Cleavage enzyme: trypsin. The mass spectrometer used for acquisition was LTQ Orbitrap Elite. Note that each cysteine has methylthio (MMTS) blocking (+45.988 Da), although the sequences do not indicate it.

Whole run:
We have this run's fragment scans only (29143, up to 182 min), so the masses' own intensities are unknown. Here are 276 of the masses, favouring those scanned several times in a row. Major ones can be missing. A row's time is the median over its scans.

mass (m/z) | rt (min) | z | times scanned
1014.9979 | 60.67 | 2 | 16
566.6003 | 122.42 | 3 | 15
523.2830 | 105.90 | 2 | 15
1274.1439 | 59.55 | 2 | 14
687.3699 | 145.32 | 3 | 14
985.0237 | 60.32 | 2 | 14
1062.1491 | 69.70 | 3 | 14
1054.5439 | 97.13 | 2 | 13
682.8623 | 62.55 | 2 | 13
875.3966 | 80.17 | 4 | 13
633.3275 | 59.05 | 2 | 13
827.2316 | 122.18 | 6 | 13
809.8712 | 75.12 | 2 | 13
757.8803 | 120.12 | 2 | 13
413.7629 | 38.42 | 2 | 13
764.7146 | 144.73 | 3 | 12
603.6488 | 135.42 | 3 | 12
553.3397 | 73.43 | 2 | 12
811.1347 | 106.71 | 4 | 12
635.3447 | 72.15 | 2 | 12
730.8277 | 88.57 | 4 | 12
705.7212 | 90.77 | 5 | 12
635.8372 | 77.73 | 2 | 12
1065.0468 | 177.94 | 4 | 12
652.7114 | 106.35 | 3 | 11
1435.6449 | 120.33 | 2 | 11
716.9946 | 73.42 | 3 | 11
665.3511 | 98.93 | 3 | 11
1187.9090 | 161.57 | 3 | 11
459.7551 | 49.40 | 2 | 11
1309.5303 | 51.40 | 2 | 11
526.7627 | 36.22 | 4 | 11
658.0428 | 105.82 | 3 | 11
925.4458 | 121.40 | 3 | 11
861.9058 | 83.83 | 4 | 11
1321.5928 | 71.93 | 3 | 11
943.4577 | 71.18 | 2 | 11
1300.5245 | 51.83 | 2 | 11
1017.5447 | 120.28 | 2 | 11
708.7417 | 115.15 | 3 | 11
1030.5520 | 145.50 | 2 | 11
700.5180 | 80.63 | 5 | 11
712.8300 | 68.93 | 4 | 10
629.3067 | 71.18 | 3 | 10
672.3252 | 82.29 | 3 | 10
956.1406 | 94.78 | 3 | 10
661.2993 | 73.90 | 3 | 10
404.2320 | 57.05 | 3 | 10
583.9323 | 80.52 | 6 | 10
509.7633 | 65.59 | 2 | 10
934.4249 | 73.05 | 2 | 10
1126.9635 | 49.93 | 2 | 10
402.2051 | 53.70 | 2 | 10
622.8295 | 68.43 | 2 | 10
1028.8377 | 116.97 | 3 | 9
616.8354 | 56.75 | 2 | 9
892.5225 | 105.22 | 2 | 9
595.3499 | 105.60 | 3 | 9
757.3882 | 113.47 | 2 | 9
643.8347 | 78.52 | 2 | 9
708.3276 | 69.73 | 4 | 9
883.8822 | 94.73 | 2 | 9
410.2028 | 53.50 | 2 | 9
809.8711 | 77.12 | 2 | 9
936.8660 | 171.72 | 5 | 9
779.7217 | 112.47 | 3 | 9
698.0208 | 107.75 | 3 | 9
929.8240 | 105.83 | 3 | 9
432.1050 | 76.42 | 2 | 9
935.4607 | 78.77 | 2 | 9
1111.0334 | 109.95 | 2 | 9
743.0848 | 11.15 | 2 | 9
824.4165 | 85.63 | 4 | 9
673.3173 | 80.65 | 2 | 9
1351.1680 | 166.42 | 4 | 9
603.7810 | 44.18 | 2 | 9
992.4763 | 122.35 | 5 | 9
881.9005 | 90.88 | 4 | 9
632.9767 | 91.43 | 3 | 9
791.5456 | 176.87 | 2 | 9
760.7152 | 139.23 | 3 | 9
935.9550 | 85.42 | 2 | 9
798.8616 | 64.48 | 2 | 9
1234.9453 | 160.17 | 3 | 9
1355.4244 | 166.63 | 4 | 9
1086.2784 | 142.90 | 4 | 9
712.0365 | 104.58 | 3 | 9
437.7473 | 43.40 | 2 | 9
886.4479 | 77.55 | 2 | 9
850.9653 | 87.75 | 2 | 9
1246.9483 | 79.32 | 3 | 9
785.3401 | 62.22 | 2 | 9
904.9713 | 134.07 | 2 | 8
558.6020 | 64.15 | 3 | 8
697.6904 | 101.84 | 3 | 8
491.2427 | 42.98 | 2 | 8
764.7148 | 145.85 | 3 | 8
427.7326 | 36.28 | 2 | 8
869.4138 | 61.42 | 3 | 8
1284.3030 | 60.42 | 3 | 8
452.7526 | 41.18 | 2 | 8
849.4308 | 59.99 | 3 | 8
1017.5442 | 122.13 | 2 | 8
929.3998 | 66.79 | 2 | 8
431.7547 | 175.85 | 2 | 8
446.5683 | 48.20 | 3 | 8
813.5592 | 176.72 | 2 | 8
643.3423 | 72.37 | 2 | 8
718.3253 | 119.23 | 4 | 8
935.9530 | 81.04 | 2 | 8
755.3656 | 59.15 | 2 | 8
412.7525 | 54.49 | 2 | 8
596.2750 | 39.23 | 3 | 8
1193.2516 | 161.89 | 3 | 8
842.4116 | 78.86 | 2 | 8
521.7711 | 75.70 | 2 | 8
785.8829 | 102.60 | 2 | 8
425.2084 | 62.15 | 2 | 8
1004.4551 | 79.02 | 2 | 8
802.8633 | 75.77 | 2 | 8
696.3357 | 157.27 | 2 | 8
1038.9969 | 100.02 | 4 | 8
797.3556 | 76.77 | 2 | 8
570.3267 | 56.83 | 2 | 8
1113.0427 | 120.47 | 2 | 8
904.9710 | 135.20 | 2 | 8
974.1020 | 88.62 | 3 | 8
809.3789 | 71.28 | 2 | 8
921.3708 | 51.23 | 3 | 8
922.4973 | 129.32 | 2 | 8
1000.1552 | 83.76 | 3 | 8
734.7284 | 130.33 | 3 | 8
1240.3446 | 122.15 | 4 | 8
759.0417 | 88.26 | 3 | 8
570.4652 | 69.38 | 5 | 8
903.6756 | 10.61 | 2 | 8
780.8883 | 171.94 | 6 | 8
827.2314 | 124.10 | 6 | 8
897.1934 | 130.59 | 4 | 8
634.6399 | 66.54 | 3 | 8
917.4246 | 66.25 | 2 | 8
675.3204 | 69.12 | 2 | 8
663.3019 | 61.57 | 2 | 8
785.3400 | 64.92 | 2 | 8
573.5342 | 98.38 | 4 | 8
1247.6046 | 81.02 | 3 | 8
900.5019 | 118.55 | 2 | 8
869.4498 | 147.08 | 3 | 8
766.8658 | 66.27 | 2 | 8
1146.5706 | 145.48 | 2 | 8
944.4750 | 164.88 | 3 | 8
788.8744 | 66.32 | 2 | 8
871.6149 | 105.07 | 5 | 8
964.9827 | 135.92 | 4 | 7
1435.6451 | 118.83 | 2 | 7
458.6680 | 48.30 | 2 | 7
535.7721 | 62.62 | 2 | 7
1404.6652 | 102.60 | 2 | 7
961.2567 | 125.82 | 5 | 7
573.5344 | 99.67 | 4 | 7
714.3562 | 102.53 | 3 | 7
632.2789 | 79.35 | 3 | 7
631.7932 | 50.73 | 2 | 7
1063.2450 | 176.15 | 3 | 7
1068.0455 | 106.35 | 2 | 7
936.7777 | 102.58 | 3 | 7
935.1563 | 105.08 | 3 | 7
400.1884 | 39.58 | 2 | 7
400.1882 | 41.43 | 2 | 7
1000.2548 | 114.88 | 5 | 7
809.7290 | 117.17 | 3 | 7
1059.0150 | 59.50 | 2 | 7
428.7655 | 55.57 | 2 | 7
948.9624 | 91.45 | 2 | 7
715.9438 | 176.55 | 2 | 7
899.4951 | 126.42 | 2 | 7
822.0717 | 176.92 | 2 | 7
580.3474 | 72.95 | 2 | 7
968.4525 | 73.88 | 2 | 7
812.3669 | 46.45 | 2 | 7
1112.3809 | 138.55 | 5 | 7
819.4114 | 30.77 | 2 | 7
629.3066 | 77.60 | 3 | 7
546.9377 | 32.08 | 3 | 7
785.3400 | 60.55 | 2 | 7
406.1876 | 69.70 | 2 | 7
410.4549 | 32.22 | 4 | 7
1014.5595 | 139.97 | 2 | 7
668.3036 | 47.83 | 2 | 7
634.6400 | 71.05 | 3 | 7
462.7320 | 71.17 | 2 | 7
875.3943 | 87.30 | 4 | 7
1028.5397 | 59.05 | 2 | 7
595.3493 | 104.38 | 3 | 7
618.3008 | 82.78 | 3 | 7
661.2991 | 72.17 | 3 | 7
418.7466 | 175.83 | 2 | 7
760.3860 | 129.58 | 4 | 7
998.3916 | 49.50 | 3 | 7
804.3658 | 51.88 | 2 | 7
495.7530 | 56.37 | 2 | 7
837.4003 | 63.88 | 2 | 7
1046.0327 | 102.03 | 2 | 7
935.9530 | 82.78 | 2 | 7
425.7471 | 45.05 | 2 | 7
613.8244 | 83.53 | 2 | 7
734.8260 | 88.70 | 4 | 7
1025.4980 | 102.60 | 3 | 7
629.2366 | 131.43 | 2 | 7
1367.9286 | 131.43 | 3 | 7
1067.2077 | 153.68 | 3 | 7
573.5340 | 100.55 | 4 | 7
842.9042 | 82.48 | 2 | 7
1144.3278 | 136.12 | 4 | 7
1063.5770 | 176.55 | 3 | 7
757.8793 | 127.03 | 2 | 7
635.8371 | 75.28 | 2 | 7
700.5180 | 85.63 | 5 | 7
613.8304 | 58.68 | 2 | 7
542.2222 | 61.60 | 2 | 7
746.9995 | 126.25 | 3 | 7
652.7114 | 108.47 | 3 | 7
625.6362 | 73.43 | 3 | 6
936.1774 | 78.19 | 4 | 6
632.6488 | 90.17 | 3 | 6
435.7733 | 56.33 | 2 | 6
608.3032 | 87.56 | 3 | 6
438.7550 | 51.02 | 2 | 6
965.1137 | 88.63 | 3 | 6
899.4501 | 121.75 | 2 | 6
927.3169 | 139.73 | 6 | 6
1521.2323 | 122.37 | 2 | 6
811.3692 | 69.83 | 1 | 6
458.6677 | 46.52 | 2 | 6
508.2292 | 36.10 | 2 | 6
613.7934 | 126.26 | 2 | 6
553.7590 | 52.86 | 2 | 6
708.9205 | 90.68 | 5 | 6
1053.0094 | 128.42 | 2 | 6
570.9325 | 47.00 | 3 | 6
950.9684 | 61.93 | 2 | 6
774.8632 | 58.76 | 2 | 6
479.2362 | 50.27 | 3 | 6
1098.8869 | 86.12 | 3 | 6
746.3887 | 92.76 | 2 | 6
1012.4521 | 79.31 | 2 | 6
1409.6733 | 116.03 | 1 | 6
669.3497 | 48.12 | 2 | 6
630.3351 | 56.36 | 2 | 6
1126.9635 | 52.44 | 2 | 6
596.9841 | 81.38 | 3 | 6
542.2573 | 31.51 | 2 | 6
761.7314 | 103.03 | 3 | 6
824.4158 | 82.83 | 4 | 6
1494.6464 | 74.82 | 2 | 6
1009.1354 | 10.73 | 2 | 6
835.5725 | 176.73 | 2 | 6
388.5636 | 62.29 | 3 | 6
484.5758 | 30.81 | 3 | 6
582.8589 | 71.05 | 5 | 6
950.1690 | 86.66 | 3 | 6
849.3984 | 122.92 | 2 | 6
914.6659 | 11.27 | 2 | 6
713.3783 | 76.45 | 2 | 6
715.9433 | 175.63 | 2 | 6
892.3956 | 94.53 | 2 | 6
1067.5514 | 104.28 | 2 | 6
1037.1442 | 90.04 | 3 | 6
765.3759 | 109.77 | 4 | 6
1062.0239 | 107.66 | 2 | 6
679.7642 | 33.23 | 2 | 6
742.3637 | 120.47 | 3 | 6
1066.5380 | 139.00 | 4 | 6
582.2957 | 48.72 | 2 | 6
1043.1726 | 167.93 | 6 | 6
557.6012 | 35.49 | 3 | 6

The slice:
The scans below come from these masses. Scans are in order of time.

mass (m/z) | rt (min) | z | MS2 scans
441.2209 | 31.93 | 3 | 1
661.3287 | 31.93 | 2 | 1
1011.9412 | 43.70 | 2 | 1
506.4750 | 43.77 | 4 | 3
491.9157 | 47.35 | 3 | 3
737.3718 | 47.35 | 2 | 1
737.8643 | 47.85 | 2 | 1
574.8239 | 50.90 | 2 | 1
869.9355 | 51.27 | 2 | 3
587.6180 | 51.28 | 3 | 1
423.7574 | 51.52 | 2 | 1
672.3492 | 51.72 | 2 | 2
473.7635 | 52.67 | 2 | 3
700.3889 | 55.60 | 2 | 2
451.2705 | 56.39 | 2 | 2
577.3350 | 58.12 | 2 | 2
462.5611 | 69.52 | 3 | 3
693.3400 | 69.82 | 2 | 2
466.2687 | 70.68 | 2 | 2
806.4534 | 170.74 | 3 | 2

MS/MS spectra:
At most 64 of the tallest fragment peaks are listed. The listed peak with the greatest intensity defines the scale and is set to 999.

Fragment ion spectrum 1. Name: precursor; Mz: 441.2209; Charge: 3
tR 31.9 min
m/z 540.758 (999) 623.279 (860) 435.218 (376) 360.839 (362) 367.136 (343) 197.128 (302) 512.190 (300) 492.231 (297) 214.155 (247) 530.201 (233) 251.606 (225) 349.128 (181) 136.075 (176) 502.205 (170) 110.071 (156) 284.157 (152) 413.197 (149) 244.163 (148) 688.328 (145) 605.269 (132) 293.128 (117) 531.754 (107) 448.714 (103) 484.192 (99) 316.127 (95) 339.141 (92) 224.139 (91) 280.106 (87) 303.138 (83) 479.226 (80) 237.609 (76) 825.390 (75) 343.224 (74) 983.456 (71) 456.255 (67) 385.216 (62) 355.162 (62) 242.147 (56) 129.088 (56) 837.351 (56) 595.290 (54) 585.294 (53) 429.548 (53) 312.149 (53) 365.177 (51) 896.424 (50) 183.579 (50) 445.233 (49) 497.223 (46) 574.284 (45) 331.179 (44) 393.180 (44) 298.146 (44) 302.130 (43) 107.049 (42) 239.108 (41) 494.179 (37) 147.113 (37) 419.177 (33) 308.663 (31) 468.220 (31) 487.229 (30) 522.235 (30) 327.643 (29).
Marked peaks: y(1) 147.113, y(2) 244.163, y(5) 574.284, y(6) 688.328, y(7) 825.390, y(7)(2+) 413.197, y(8) 896.424, y(8)(2+) 448.714, y(9) 983.456, y(9)(2+) 492.231, y(10)(2+) 540.758, y(10)(3+) 360.839, b(2) 242.147, y(10)-H2O(2+) 531.754, b(2)-H2O 224.139, b(6)-H2O(2+) 308.663, b(9)-H2O(2+) 487.229, a(2) 214.155, prec-H2O(3+) 435.218, imm H 110.071
Proposed sequence: QLPSAHNENSPK
Match probability: 0.99

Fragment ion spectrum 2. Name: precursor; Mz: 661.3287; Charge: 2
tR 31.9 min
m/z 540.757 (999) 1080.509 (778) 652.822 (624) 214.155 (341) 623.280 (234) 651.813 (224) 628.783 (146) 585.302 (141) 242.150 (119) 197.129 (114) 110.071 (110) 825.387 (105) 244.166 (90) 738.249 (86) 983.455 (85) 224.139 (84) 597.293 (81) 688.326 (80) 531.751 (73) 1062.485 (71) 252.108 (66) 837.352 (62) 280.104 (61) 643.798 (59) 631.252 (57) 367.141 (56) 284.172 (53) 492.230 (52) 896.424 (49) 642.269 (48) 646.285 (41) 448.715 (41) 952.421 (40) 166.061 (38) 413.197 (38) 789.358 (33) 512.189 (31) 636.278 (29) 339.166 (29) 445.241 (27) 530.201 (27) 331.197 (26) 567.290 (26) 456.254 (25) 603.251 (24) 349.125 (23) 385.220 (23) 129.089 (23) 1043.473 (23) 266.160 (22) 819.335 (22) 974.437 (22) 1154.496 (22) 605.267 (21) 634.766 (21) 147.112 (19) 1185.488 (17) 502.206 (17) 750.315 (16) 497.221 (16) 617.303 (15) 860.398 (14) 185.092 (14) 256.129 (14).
Same neutral mass as scan 1, at another charge and at about the same time. Shared peaks include scan 1's y(6), y(7), y(7)(2+), y(8), y(8)(2+), y(9), y(9)(2+) and y(10)(2+).
Marked peaks: y(1) 147.112, y(2) 244.166, y(3) 331.197, y(4) 445.241, y(6) 688.326, y(7) 825.387, y(7)(2+) 413.197, y(8) 896.424, y(8)(2+) 448.715, y(9) 983.455, y(9)(2+) 492.230, y(10) 1080.509, y(10)(2+) 540.757, b(2) 242.150, y(10)-H2O(2+) 531.751, b(2)-H2O 224.139, b(6)-NH3 617.303, b(8)-NH3 860.398, b(9)-NH3 974.437, a(2) 214.155, prec-NH3(2+) 652.822, internal PS 185.092, internal HN 252.108, internal PSA 256.129, internal PSAHNE 636.278, imm H 110.071
Proposed sequence: QLPSAHNENSPK
Match probability: 0.99

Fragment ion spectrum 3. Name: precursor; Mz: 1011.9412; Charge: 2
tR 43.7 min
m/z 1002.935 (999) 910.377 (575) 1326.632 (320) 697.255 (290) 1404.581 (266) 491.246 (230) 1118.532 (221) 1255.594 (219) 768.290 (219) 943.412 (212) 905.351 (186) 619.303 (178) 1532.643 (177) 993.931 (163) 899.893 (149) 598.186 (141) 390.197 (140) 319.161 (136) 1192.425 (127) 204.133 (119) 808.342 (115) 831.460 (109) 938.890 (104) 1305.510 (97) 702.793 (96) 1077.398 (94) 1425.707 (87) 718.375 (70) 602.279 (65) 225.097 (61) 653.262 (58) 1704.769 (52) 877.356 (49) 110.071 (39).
Marked peaks: y(2) 204.133, y(3) 319.161, y(4) 390.197, y(5) 491.246, y(6) 619.303, y(7) 718.375, y(8) 831.460, y(11) 1118.532, y(12) 1255.594, y(13) 1326.632, y(14) 1425.707, y(17)(2+) 899.893, y(18)(2+) 943.412, b(2) 225.097, b(5) 598.186, b(6) 697.255, b(7) 768.290, b(8) 905.351, b(10) 1077.398, b(11) 1192.425, b(12) 1305.510, b(12)(2+) 653.262, b(13) 1404.581, b(13)(2+) 702.793, b(14) 1532.643, b(17)(2+) 910.377, b(18)(2+) 938.890, y(6)-NH3 602.279, b(15)-H2O(2+) 808.342, a(8) 877.356, prec-H2O(2+) 1002.935, imm H 110.071
Proposed sequence: HSCSHVAHGDDLVQTADGK
Match probability: 0.99

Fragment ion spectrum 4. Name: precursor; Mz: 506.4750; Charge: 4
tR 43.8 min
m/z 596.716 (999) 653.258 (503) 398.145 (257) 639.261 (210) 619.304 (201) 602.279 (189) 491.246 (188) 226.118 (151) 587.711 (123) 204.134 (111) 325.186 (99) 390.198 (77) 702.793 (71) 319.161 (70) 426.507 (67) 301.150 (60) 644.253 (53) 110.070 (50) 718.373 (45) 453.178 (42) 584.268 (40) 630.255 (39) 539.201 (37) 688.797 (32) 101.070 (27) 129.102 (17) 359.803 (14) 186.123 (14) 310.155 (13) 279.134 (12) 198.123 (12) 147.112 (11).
Same neutral mass as scan 3, in a different charge state and at about the same time. Shared peaks include that scan's b(12)(2+), b(13)(2+), y(2), y(3), y(4), y(5), y(6) and y(7).
Marked peaks: y(1) 147.112, y(2) 204.134, y(3) 319.161, y(4) 390.198, y(5) 491.246, y(6) 619.304, y(6)(2+) 310.155, y(7) 718.373, b(8)(2+) 453.178, b(10)(2+) 539.201, b(10)(3+) 359.803, b(11)(2+) 596.716, b(11)(3+) 398.145, b(12)(2+) 653.258, b(13)(2+) 702.793, y(1)-H2O 129.102, y(2)-H2O 186.123, y(3)-H2O 301.150, y(6)-NH3 602.279, b(11)-H2O(2+) 587.711, b(12)-H2O(2+) 644.253, imm Q 101.070, imm H 110.070
Proposed sequence: HSCSHVAHGDDLVQTADGK
Match probability: 0.99

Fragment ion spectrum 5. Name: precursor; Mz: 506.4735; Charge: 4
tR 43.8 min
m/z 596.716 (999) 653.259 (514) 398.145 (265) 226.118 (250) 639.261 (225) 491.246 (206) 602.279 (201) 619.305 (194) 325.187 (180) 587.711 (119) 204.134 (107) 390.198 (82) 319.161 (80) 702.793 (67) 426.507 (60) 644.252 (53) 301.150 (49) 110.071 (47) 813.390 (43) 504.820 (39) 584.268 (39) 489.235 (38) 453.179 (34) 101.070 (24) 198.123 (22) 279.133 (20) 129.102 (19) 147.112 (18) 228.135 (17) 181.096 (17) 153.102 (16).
The same neutral mass as scan 3, at another charge and at about the same time. Recurring here: scan 3's b(12)(2+), b(13)(2+), y(2), y(3), y(4), y(5) and y(6).
Marked peaks: y(1) 147.112, y(2) 204.134, y(3) 319.161, y(4) 390.198, y(5) 491.246, y(6) 619.305, b(8)(2+) 453.179, b(11)(2+) 596.716, b(11)(3+) 398.145, b(12)(2+) 653.259, b(13)(2+) 702.793, y(1)-H2O 129.102, y(3)-H2O 301.150, y(6)-NH3 602.279, b(11)-H2O(2+) 587.711, b(12)-H2O(2+) 644.252, internal VQ 228.135, imm Q 101.070, imm H 110.071
Proposed sequence: HSCSHVAHGDDLVQTADGK
Match probability: 0.99

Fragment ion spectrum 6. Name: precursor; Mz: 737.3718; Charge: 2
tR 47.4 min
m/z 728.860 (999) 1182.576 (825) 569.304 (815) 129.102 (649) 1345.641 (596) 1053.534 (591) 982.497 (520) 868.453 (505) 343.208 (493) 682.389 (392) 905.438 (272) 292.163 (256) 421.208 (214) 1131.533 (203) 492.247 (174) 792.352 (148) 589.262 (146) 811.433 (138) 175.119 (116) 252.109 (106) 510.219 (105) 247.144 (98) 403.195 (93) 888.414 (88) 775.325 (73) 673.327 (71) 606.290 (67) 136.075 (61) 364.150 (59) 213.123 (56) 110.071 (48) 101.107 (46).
Marked peaks: y(1) 175.119, y(3) 343.208, y(5) 569.304, y(6) 682.389, y(7) 811.433, y(8) 868.453, y(9) 982.497, y(10) 1053.534, y(11) 1182.576, y(12) 1345.641, y(12)(2+) 673.327, b(2) 292.163, b(3) 421.208, b(4) 492.247, b(5) 606.290, b(7) 792.352, b(8) 905.438, b(10) 1131.533, b(3)-H2O 403.195, b(5)-NH3 589.262, b(7)-NH3 775.325, b(8)-NH3 888.414, a(1) 101.107, prec-NH3(2+) 728.860, internal YEA 364.150, imm Y 136.075
Proposed sequence: KYEANGELPEPAR
Match probability: 0.99

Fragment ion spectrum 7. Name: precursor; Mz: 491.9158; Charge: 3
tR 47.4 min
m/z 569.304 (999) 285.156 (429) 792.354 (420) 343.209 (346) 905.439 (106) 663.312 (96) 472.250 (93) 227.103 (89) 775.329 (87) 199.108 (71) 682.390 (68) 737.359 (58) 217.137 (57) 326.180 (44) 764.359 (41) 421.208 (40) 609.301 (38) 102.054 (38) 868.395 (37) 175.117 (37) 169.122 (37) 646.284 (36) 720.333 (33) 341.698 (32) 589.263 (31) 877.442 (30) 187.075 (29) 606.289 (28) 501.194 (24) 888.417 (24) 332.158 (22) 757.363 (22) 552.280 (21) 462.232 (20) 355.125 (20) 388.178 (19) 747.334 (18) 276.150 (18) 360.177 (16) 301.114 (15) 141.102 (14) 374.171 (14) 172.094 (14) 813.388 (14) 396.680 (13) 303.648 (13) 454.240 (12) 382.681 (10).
The same neutral mass as scan 6, at another charge and at about the same time. Shared peaks include that scan's b(3), b(5), b(7), b(8), y(1), y(3), y(5) and y(6).
Marked peaks: y(1) 175.117, y(3) 343.209, y(4) 472.250, y(5) 569.304, y(5)(2+) 285.156, y(6) 682.390, y(6)(2+) 341.698, b(3) 421.208, b(5) 606.289, b(5)(2+) 303.648, b(6) 663.312, b(6)(2+) 332.158, b(7) 792.354, b(7)(2+) 396.680, b(8) 905.439, y(3)-NH3 326.180, y(4)-H2O 454.240, y(5)-NH3 552.280, y(5)-H2O(2+) 276.150, b(5)-NH3 589.263, b(6)-NH3 646.284, b(7)-NH3 775.329, b(8)-NH3 888.417, a(7) 764.359, a(8) 877.442, internal PE-CO 199.108, internal PE 227.103, internal NGE 301.114, imm E 102.054
Proposed sequence: KYEANGELPEPAR
Match probability: 0.99

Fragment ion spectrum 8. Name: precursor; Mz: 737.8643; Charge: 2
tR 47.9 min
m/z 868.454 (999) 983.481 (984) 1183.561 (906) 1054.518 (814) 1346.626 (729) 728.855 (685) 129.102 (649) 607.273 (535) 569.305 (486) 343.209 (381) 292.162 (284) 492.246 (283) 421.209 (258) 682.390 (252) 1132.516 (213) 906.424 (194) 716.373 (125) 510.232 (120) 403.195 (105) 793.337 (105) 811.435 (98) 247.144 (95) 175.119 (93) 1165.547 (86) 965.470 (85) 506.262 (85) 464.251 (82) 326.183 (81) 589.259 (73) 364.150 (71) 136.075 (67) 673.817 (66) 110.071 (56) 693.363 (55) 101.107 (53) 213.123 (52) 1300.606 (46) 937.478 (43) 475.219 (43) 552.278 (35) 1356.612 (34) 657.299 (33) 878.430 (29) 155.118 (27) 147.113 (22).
Relative to scan 6, this peptide measures about 0.98 Da heavier. Shared peaks include that scan's b(3), b(4), y(1), y(3), y(5), y(6), y(7) and y(8). Shifted by that mass: that scan's b(5) to 607.273, b(7) to 793.337, b(8) to 906.424, b(10) to 1132.516, y(9) to 983.481.
Marked peaks: y(1) 175.119, y(3) 343.209, y(5) 569.305, y(6) 682.390, y(7) 811.435, y(8) 868.454, y(9) 983.481, y(10) 1054.518, y(11) 1183.561, y(12) 1346.626, y(12)(2+) 673.817, b(3) 421.209, b(4) 492.246, b(5) 607.273, b(7) 793.337, b(8) 906.424, b(10) 1132.516, b(12) 1300.606, y(3)-NH3 326.183, y(5)-NH3 552.278, y(9)-H2O 965.470, y(11)-H2O 1165.547, b(3)-H2O 403.195, b(4)-NH3 475.219, b(5)-H2O 589.259, a(1) 101.107, a(4) 464.251, a(8) 878.430, prec-H2O(2+) 728.855, internal YEA 364.150, imm Y 136.075
Proposed sequence: KYEAN[+0.9840]GELPEPAR
Match probability: 0.99

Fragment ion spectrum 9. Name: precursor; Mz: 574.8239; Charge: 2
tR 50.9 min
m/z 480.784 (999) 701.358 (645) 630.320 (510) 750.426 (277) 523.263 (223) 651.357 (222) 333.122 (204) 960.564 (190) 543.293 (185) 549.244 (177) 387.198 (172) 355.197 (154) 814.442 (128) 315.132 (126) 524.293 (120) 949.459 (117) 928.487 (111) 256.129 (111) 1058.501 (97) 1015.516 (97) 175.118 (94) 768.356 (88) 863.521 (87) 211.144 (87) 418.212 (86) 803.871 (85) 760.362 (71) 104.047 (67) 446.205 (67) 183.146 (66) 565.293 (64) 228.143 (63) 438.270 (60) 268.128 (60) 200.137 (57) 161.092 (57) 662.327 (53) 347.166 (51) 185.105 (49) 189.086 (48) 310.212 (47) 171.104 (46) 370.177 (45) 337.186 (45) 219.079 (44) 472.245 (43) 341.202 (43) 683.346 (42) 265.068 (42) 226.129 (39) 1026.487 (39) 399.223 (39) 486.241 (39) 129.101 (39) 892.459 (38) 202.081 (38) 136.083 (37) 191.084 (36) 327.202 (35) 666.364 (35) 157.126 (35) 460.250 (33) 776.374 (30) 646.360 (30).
Marked peaks: y(1) 175.118, y(4) 523.263, y(5) 651.357, y(6) 750.426, y(8) 960.564, y(8)(2+) 480.784, y(9)(2+) 524.293, b(2) 189.086, b(4) 399.223, b(3)-H2O 268.128, a(2) 161.092, internal PIV 310.212
Proposed sequence: TSPIVKSFNR
Match probability: 0.99

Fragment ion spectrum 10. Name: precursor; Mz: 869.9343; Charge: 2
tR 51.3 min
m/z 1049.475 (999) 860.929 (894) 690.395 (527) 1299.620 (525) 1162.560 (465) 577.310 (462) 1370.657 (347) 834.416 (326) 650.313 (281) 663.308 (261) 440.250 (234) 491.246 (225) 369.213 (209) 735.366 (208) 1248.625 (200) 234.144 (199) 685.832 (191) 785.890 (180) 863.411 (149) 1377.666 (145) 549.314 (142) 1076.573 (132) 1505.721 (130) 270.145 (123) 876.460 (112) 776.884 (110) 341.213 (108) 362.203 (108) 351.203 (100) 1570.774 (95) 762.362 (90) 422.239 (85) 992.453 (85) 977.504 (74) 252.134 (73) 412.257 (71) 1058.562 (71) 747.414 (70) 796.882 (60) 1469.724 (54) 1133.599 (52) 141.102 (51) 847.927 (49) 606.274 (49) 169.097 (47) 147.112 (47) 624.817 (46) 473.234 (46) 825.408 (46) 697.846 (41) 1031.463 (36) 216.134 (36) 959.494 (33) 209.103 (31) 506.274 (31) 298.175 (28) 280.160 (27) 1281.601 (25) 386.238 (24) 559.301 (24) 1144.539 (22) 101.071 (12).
Marked peaks: y(1) 147.112, y(2) 234.144, y(3) 362.203, y(4) 491.246, y(5) 606.274, y(7) 762.362, y(8) 863.411, y(9) 992.453, y(10) 1049.475, y(11) 1162.560, y(12) 1299.620, y(12)(2+) 650.313, y(13) 1370.657, y(13)(2+) 685.832, y(14) 1469.724, y(14)(2+) 735.366, y(15) 1570.774, y(15)(2+) 785.890, y(16)(2+) 834.416, b(2) 169.097, b(3) 270.145, b(4) 369.213, b(5) 440.250, b(6) 577.310, b(7) 690.395, b(8) 747.414, b(9) 876.460, b(10) 977.504, b(11) 1076.573, b(12) 1133.599, b(13) 1248.625, b(13)(2+) 624.817, b(14) 1377.666, b(15) 1505.721, b(16)(2+) 796.882, y(2)-H2O 216.134, y(4)-H2O 473.234, y(10)-H2O 1031.463, y(11)-H2O 1144.539, y(12)-H2O 1281.601, y(15)-H2O(2+) 776.884, y(16)-H2O(2+) 825.408, b(3)-H2O 252.134, b(4)-H2O 351.203, b(5)-H2O 422.239, b(6)-H2O 559.301, b(10)-H2O 959.494, b(11)-H2O 1058.562, a(2) 141.102, a(5) 412.257, a(6) 549.314, prec-H2O(2+) 860.929, internal AH 209.103, internal PTV 298.175, internal PTVAH 506.274, imm Q 101.071
Proposed sequence: APTVAHIGETVGDEQSK
Match probability: 0.99

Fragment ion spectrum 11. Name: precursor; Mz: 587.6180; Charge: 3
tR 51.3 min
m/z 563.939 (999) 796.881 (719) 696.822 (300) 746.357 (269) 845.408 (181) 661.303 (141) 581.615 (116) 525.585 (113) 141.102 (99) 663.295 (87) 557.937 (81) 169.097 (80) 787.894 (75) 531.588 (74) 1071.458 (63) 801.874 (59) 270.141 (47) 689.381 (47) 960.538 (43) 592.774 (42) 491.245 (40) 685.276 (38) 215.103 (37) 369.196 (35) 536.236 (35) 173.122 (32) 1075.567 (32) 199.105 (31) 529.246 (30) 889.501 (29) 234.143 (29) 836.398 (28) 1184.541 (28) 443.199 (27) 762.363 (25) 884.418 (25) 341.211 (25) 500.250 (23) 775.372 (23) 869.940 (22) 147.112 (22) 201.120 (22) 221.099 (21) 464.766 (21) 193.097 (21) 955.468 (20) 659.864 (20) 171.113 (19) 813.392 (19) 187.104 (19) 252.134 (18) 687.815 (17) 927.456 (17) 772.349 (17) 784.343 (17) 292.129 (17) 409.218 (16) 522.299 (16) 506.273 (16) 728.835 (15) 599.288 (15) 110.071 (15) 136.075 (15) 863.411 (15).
Against scan 10, this peptide measures about 21.98 Da heavier. The peaks in common include that scan's b(2), y(1), y(2), y(4), y(7) and y(8). Moved by the same mass, divided by the ion's charge: that scan's y(10) to 1071.458, y(11) to 1184.541, y(12)(2+) to 661.303, y(13)(2+) to 696.822, y(14)(2+) to 746.357.
Marked peaks: y(1) 147.112, y(2) 234.143, y(4) 491.245, y(6) 663.295, y(7) 762.363, y(8) 863.411, y(10) 1071.458, y(10)(2+) 536.236, y(11) 1184.541, y(11)(2+) 592.774, y(12)(2+) 661.303, y(13)(2+) 696.822, y(14)(2+) 746.357, y(15)(2+) 796.881, y(15)(3+) 531.588, y(16)(2+) 845.408, y(16)(3+) 563.939, b(2) 169.097, b(10)(2+) 500.250, y(13)-H2O(2+) 687.815, y(16)-H2O(2+) 836.398, b(3)-H2O 252.134, a(2) 141.102, prec-H2O(3+) 581.615, internal VA 171.113, internal TVAH 409.218, internal PTVAH 506.273, imm H 110.071
Proposed sequence: APTVAHIGETVGDEQSK, carrying a sodium ion in place of a proton (+21.982 Da) at an undetermined site
Match probability: 0.90

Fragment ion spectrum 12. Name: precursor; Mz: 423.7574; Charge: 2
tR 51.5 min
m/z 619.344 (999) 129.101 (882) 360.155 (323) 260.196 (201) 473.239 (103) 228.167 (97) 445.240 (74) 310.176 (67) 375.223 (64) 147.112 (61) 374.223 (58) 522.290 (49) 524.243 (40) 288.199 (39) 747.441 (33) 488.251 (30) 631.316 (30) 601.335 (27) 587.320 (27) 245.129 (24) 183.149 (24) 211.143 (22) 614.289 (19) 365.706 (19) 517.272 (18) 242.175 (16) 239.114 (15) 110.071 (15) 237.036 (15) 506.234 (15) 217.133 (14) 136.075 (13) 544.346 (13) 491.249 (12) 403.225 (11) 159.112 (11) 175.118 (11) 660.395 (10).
Marked peaks: y(1) 147.112, y(2) 260.196, y(3) 375.223, y(4) 522.290, y(5) 619.344, y(5)(2+) 310.176, y(6) 747.441, y(6)(2+) 374.223, b(2) 228.167, b(5) 587.320, y(1)-H2O 129.101, y(5)-H2O 601.335, y(6)-NH3(2+) 365.706, b(2)-NH3 211.143, internal PF-CO 217.133, internal PF 245.129, internal PFD 360.155, internal PFDI 473.239, internal KPFD 488.251
Proposed sequence: VKPFDIK
Match probability: 0.99

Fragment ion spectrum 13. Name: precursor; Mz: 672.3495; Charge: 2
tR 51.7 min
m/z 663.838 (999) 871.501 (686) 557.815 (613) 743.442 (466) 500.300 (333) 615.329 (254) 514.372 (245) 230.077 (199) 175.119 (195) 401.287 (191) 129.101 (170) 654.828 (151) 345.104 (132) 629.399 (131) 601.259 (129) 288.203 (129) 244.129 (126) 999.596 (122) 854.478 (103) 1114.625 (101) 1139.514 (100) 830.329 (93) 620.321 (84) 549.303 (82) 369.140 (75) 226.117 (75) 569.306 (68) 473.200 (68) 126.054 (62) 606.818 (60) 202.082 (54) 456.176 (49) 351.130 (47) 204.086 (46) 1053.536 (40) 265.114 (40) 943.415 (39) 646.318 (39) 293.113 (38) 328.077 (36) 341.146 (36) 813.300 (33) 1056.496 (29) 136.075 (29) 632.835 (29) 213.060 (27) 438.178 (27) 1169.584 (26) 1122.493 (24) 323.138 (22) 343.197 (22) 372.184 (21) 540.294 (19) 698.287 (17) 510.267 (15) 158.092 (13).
Marked peaks: y(1) 175.119, y(2) 288.203, y(3) 401.287, y(4) 514.372, y(5) 629.399, y(6) 743.442, y(7) 871.501, y(8) 999.596, y(8)(2+) 500.300, y(9) 1114.625, y(9)(2+) 557.815, y(10)(2+) 615.329, b(2) 230.077, b(3) 345.104, b(4) 473.200, b(5) 601.259, b(7) 830.329, b(8) 943.415, b(9) 1056.496, b(10) 1169.584, y(1)-NH3 158.092, y(7)-NH3 854.478, y(9)-NH3(2+) 549.303, y(10)-NH3(2+) 606.818, b(3)-NH3 328.077, b(4)-NH3 456.176, b(7)-NH3 813.300, a(2) 202.082, prec-NH3(2+) 663.838, internal DK 244.129
Proposed sequence: NDDKQNDILLR
Match probability: 0.99

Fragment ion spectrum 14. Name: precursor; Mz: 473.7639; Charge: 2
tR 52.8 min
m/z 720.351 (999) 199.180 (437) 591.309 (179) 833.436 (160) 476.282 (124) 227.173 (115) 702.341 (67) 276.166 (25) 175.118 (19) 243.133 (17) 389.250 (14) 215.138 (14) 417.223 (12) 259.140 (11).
Marked peaks: y(1) 175.118, y(2) 276.166, y(3) 389.250, y(4) 476.282, y(5) 591.309, y(6) 720.351, y(7) 833.436, y(7)(2+) 417.223, b(2) 227.173, y(2)-NH3 259.140, y(6)-H2O 702.341, a(2) 199.180, internal LT 215.138, internal IE 243.133
Proposed sequence: LIEDSLTR
Match probability: 0.99

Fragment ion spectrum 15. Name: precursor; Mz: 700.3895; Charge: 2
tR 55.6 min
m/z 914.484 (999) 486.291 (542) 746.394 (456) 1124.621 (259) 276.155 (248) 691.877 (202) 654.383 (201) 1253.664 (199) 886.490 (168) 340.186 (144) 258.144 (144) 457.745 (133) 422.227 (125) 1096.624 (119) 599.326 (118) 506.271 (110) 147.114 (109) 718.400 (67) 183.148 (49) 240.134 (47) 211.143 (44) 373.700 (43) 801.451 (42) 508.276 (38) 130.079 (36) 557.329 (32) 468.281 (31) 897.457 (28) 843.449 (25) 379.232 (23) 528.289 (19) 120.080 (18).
Marked peaks: y(1) 147.114, y(2) 276.155, y(4) 486.291, y(5) 557.329, y(6) 654.383, y(7) 801.451, b(5) 528.289, b(6) 599.326, b(7) 746.394, b(7)(2+) 373.700, b(8) 843.449, b(8)(2+) 422.227, b(9) 914.484, b(9)(2+) 457.745, b(10)(2+) 506.271, b(11) 1124.621, b(12) 1253.664, y(2)-H2O 258.144, y(4)-H2O 468.281, b(9)-NH3 897.457, a(7) 718.400, a(9) 886.490, a(11) 1096.624, prec-NH3(2+) 691.877, internal PI-CO 183.148, internal PI 211.143, internal PIE 340.186, internal PAPI 379.232, internal PAPIE 508.276, imm F 120.080
Proposed sequence: RVNSAAFPAPIEK
Match probability: 0.99

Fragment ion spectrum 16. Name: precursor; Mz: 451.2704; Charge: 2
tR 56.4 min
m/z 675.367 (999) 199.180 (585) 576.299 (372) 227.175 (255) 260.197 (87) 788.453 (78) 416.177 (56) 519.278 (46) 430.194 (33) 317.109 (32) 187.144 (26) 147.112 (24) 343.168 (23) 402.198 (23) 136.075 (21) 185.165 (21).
Marked peaks: y(1) 147.112, y(2) 260.197, y(5) 519.278, y(6) 576.299, y(7) 675.367, y(8) 788.453, b(2) 227.175, a(2) 199.180, internal GGSD 317.109
Proposed sequence: LIVGGSDLK
Match probability: 0.99

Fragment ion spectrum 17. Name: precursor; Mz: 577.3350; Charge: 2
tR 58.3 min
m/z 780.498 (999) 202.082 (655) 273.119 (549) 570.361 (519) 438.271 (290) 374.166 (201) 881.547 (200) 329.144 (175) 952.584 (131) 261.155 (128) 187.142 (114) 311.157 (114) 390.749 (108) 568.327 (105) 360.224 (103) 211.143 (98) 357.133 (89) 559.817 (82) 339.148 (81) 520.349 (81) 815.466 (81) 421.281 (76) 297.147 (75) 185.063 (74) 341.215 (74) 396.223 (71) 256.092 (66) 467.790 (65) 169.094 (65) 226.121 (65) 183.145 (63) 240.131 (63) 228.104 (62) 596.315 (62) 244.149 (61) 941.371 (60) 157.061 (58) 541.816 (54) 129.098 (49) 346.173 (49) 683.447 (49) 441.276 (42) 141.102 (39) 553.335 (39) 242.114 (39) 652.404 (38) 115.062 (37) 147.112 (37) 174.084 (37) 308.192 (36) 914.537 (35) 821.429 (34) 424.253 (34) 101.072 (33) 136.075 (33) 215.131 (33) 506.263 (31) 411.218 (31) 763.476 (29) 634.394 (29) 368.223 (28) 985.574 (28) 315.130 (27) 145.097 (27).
Marked peaks: y(1) 147.112, y(2) 261.155, y(3) 360.224, y(5) 570.361, y(6) 683.447, y(7) 780.498, y(7)(2+) 390.749, y(8) 881.547, y(8)(2+) 441.276, y(9) 952.584, b(2) 202.082, b(3) 273.119, b(4) 374.166, y(5)-NH3 553.335, y(7)-NH3 763.476, y(9)-H2O(2+) 467.790, b(3)-NH3 256.092, a(2) 174.084, a(4) 346.173, prec-H2O(2+) 568.327, internal PL 211.143, internal PLPI 421.281, internal PIVN 424.253, internal PLPIV 520.349, internal PLPIVN 634.394
Proposed sequence: SNATPLPIVNK
Match probability: 0.99

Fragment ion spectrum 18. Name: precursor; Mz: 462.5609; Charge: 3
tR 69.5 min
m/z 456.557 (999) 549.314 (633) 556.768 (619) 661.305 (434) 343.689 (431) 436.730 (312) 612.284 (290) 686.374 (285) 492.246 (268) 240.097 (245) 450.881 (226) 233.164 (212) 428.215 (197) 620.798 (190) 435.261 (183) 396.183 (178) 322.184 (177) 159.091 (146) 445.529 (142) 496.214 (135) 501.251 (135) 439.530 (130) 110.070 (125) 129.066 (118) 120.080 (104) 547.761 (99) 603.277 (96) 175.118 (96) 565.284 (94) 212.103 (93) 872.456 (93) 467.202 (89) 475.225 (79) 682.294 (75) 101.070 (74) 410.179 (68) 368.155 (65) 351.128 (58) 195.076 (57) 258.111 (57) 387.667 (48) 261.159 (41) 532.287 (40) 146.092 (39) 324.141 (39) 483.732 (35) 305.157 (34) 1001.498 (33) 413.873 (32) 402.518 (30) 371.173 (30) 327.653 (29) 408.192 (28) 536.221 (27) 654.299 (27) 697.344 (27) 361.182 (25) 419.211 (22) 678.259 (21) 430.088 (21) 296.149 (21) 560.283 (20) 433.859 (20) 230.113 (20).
Marked peaks: no assignments
Proposed sequence: unidentified

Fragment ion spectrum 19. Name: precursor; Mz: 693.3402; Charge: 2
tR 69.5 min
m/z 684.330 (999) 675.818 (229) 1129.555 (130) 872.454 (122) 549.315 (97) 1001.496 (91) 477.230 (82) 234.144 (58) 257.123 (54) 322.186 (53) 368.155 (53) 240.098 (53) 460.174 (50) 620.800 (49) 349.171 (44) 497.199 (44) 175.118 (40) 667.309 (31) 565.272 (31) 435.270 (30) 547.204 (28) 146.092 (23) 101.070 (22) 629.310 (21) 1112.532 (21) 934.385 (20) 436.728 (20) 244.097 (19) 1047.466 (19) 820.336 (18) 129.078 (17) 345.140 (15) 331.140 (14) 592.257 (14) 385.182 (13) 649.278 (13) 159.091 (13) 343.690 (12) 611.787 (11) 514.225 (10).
Marked peaks: no assignments
Proposed sequence: none found

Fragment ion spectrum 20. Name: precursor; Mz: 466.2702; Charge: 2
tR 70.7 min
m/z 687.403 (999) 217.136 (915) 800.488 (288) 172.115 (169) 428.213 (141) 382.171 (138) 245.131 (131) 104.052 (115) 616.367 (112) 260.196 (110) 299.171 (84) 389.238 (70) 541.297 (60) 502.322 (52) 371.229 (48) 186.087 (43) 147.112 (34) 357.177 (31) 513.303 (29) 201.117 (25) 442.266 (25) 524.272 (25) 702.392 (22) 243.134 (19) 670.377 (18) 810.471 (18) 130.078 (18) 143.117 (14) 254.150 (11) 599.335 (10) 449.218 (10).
Marked peaks: y(1) 147.112, y(2) 260.196, y(3) 389.238, y(4) 502.322, y(5) 616.367, y(6) 687.403, y(7) 800.488, b(2) 245.131, y(3)-H2O 371.229, y(5)-NH3 599.335, y(6)-NH3 670.377, a(2) 217.136, internal AN 186.087, internal IE 243.134, internal IAN 299.171, internal NIE 357.177, internal ANIE 428.213, imm M 104.052
Proposed sequence: MIANIELK
Match probability: 0.90

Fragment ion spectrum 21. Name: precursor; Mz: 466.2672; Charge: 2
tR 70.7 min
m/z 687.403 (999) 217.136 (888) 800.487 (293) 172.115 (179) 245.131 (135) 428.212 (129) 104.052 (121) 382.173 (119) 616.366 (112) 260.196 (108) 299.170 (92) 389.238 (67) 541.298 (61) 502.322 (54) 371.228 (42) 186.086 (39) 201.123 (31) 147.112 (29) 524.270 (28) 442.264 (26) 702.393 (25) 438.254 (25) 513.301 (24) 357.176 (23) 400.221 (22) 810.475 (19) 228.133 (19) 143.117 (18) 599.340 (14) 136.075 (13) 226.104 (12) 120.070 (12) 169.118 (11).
The same precursor as scan 20 and at about the same time. The peaks in common include scan 20's b(2), y(1), y(2), y(3), y(4), y(5), y(6) and y(7).
Marked peaks: y(1) 147.112, y(2) 260.196, y(3) 389.238, y(4) 502.322, y(5) 616.366, y(6) 687.403, y(7) 800.487, b(2) 245.131, y(3)-H2O 371.228, y(5)-NH3 599.340, a(2) 217.136, internal AN 186.086, internal NI 228.133, internal IAN 299.170, internal NIE 357.176, internal ANIE 428.212, imm M 104.052
Proposed sequence: MIANIELK
Match probability: 0.99

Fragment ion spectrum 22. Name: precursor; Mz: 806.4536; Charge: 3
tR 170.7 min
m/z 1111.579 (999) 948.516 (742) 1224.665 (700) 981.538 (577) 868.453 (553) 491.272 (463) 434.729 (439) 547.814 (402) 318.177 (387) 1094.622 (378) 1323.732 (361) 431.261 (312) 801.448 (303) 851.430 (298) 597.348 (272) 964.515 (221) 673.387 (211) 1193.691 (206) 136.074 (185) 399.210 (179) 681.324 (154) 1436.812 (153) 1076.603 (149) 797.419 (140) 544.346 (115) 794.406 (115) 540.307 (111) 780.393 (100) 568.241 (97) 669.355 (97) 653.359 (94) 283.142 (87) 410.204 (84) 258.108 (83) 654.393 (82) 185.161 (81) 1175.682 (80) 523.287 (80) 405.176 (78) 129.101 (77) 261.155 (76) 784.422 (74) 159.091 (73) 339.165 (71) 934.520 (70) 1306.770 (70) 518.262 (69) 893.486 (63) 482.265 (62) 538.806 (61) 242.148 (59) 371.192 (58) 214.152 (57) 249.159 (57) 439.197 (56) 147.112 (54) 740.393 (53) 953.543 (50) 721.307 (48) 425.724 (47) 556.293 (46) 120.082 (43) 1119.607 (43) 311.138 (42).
Marked peaks: y(1) 147.112, y(2) 261.155, y(3) 318.177, y(4) 431.261, y(5) 544.346, y(6) 673.387, y(7) 801.448, y(8) 948.516, y(9) 1111.579, y(9)(2+) 556.293, y(10) 1224.665, y(11) 1323.732, y(12) 1436.812, b(2) 242.148, b(6) 669.355, b(7) 797.419, b(8) 868.453, b(9) 981.538, b(10) 1094.622, b(11) 1193.691, b(12) 1306.770, y(1)-H2O 129.101, y(7)-NH3 784.422, y(11)-H2O(2+) 653.359, b(3)-NH3 339.165, b(4)-NH3 410.204, b(5)-NH3 523.287, b(7)-NH3 780.393, b(8)-NH3 851.430, b(9)-NH3 964.515, b(10)-H2O 1076.603, b(11)-H2O 1175.682, a(2) 214.152, a(9) 953.543, internal EQ 258.108, internal YF-CO 283.142, internal YF 311.138, internal LEQ 371.192, internal FQE 405.176, internal YFQ 439.197, internal FQEI 518.262, internal YFQE 568.241, imm F 120.082, imm Y 136.074
Proposed sequence: QLNALEQALLVIYFQEIIGNK
Match probability: 0.99

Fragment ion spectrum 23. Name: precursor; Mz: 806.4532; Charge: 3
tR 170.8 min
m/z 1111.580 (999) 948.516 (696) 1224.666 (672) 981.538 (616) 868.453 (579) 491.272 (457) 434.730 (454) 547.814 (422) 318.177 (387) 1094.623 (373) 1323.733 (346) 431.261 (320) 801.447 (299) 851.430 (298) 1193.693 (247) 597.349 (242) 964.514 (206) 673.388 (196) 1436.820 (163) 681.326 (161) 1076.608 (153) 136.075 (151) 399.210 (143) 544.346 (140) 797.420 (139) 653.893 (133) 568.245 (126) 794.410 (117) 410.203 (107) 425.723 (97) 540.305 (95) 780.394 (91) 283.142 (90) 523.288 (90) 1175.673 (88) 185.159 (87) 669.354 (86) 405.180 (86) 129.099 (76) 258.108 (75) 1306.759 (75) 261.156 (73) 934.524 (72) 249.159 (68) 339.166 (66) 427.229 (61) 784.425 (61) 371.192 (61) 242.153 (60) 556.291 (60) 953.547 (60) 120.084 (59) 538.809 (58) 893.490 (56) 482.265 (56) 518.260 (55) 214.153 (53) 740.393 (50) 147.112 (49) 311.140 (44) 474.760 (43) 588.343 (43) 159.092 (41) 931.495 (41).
The same precursor as scan 22 and at about the same time. Shared peaks include scan 22's y(6), y(7), y(8), y(9), y(9)(2+), y(10), y(11) and y(12).
Marked peaks: y(1) 147.112, y(2) 261.156, y(3) 318.177, y(4) 431.261, y(5) 544.346, y(6) 673.388, y(7) 801.447, y(8) 948.516, y(8)(2+) 474.760, y(9) 1111.580, y(9)(2+) 556.291, y(10) 1224.666, y(11) 1323.733, y(12) 1436.820, b(2) 242.153, b(4) 427.229, b(6) 669.354, b(7) 797.420, b(8) 868.453, b(9) 981.538, b(10) 1094.623, b(11) 1193.693, b(12) 1306.759, y(7)-NH3 784.425, y(8)-NH3 931.495, b(3)-NH3 339.166, b(4)-NH3 410.203, b(5)-NH3 523.288, b(7)-NH3 780.394, b(8)-NH3 851.430, b(9)-NH3 964.514, b(10)-H2O 1076.608, b(11)-H2O 1175.673, a(2) 214.153, a(9) 953.547, internal EQ 258.108, internal YF-CO 283.142, internal YF 311.140, internal LEQ 371.192, internal FQE 405.180, internal FQEI 518.260, internal YFQE 568.245, imm Y 136.075
Proposed sequence: QLNALEQALLVIYFQEIIGNK
Match probability: 0.99

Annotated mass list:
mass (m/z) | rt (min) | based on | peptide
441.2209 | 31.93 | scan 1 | QLPSAHNENSPK
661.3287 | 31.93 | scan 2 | QLPSAHNENSPK
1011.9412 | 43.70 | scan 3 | HSCSHVAHGDDLVQTADGK
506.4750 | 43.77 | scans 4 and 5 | HSCSHVAHGDDLVQTADGK
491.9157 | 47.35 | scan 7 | KYEANGELPEPAR
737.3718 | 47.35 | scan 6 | KYEANGELPEPAR
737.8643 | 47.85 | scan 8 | KYEAN[+0.9840]GELPEPAR
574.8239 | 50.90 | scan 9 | TSPIVKSFNR
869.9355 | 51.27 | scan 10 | APTVAHIGETVGDEQSK
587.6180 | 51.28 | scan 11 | APTVAHIGETVGDEQSK plus a sodium ion in place of a proton (+21.982 Da), site not determined
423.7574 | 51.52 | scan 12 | VKPFDIK
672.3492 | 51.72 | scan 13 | NDDKQNDILLR
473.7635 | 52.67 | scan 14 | LIEDSLTR
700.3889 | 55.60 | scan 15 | RVNSAAFPAPIEK
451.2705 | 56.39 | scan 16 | LIVGGSDLK
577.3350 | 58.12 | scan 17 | SNATPLPIVNK
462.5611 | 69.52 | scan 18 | unknown
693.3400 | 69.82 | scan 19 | unknown
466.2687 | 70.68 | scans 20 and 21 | MIANIELK
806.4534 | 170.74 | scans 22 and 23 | QLNALEQALLVIYFQEIIGNK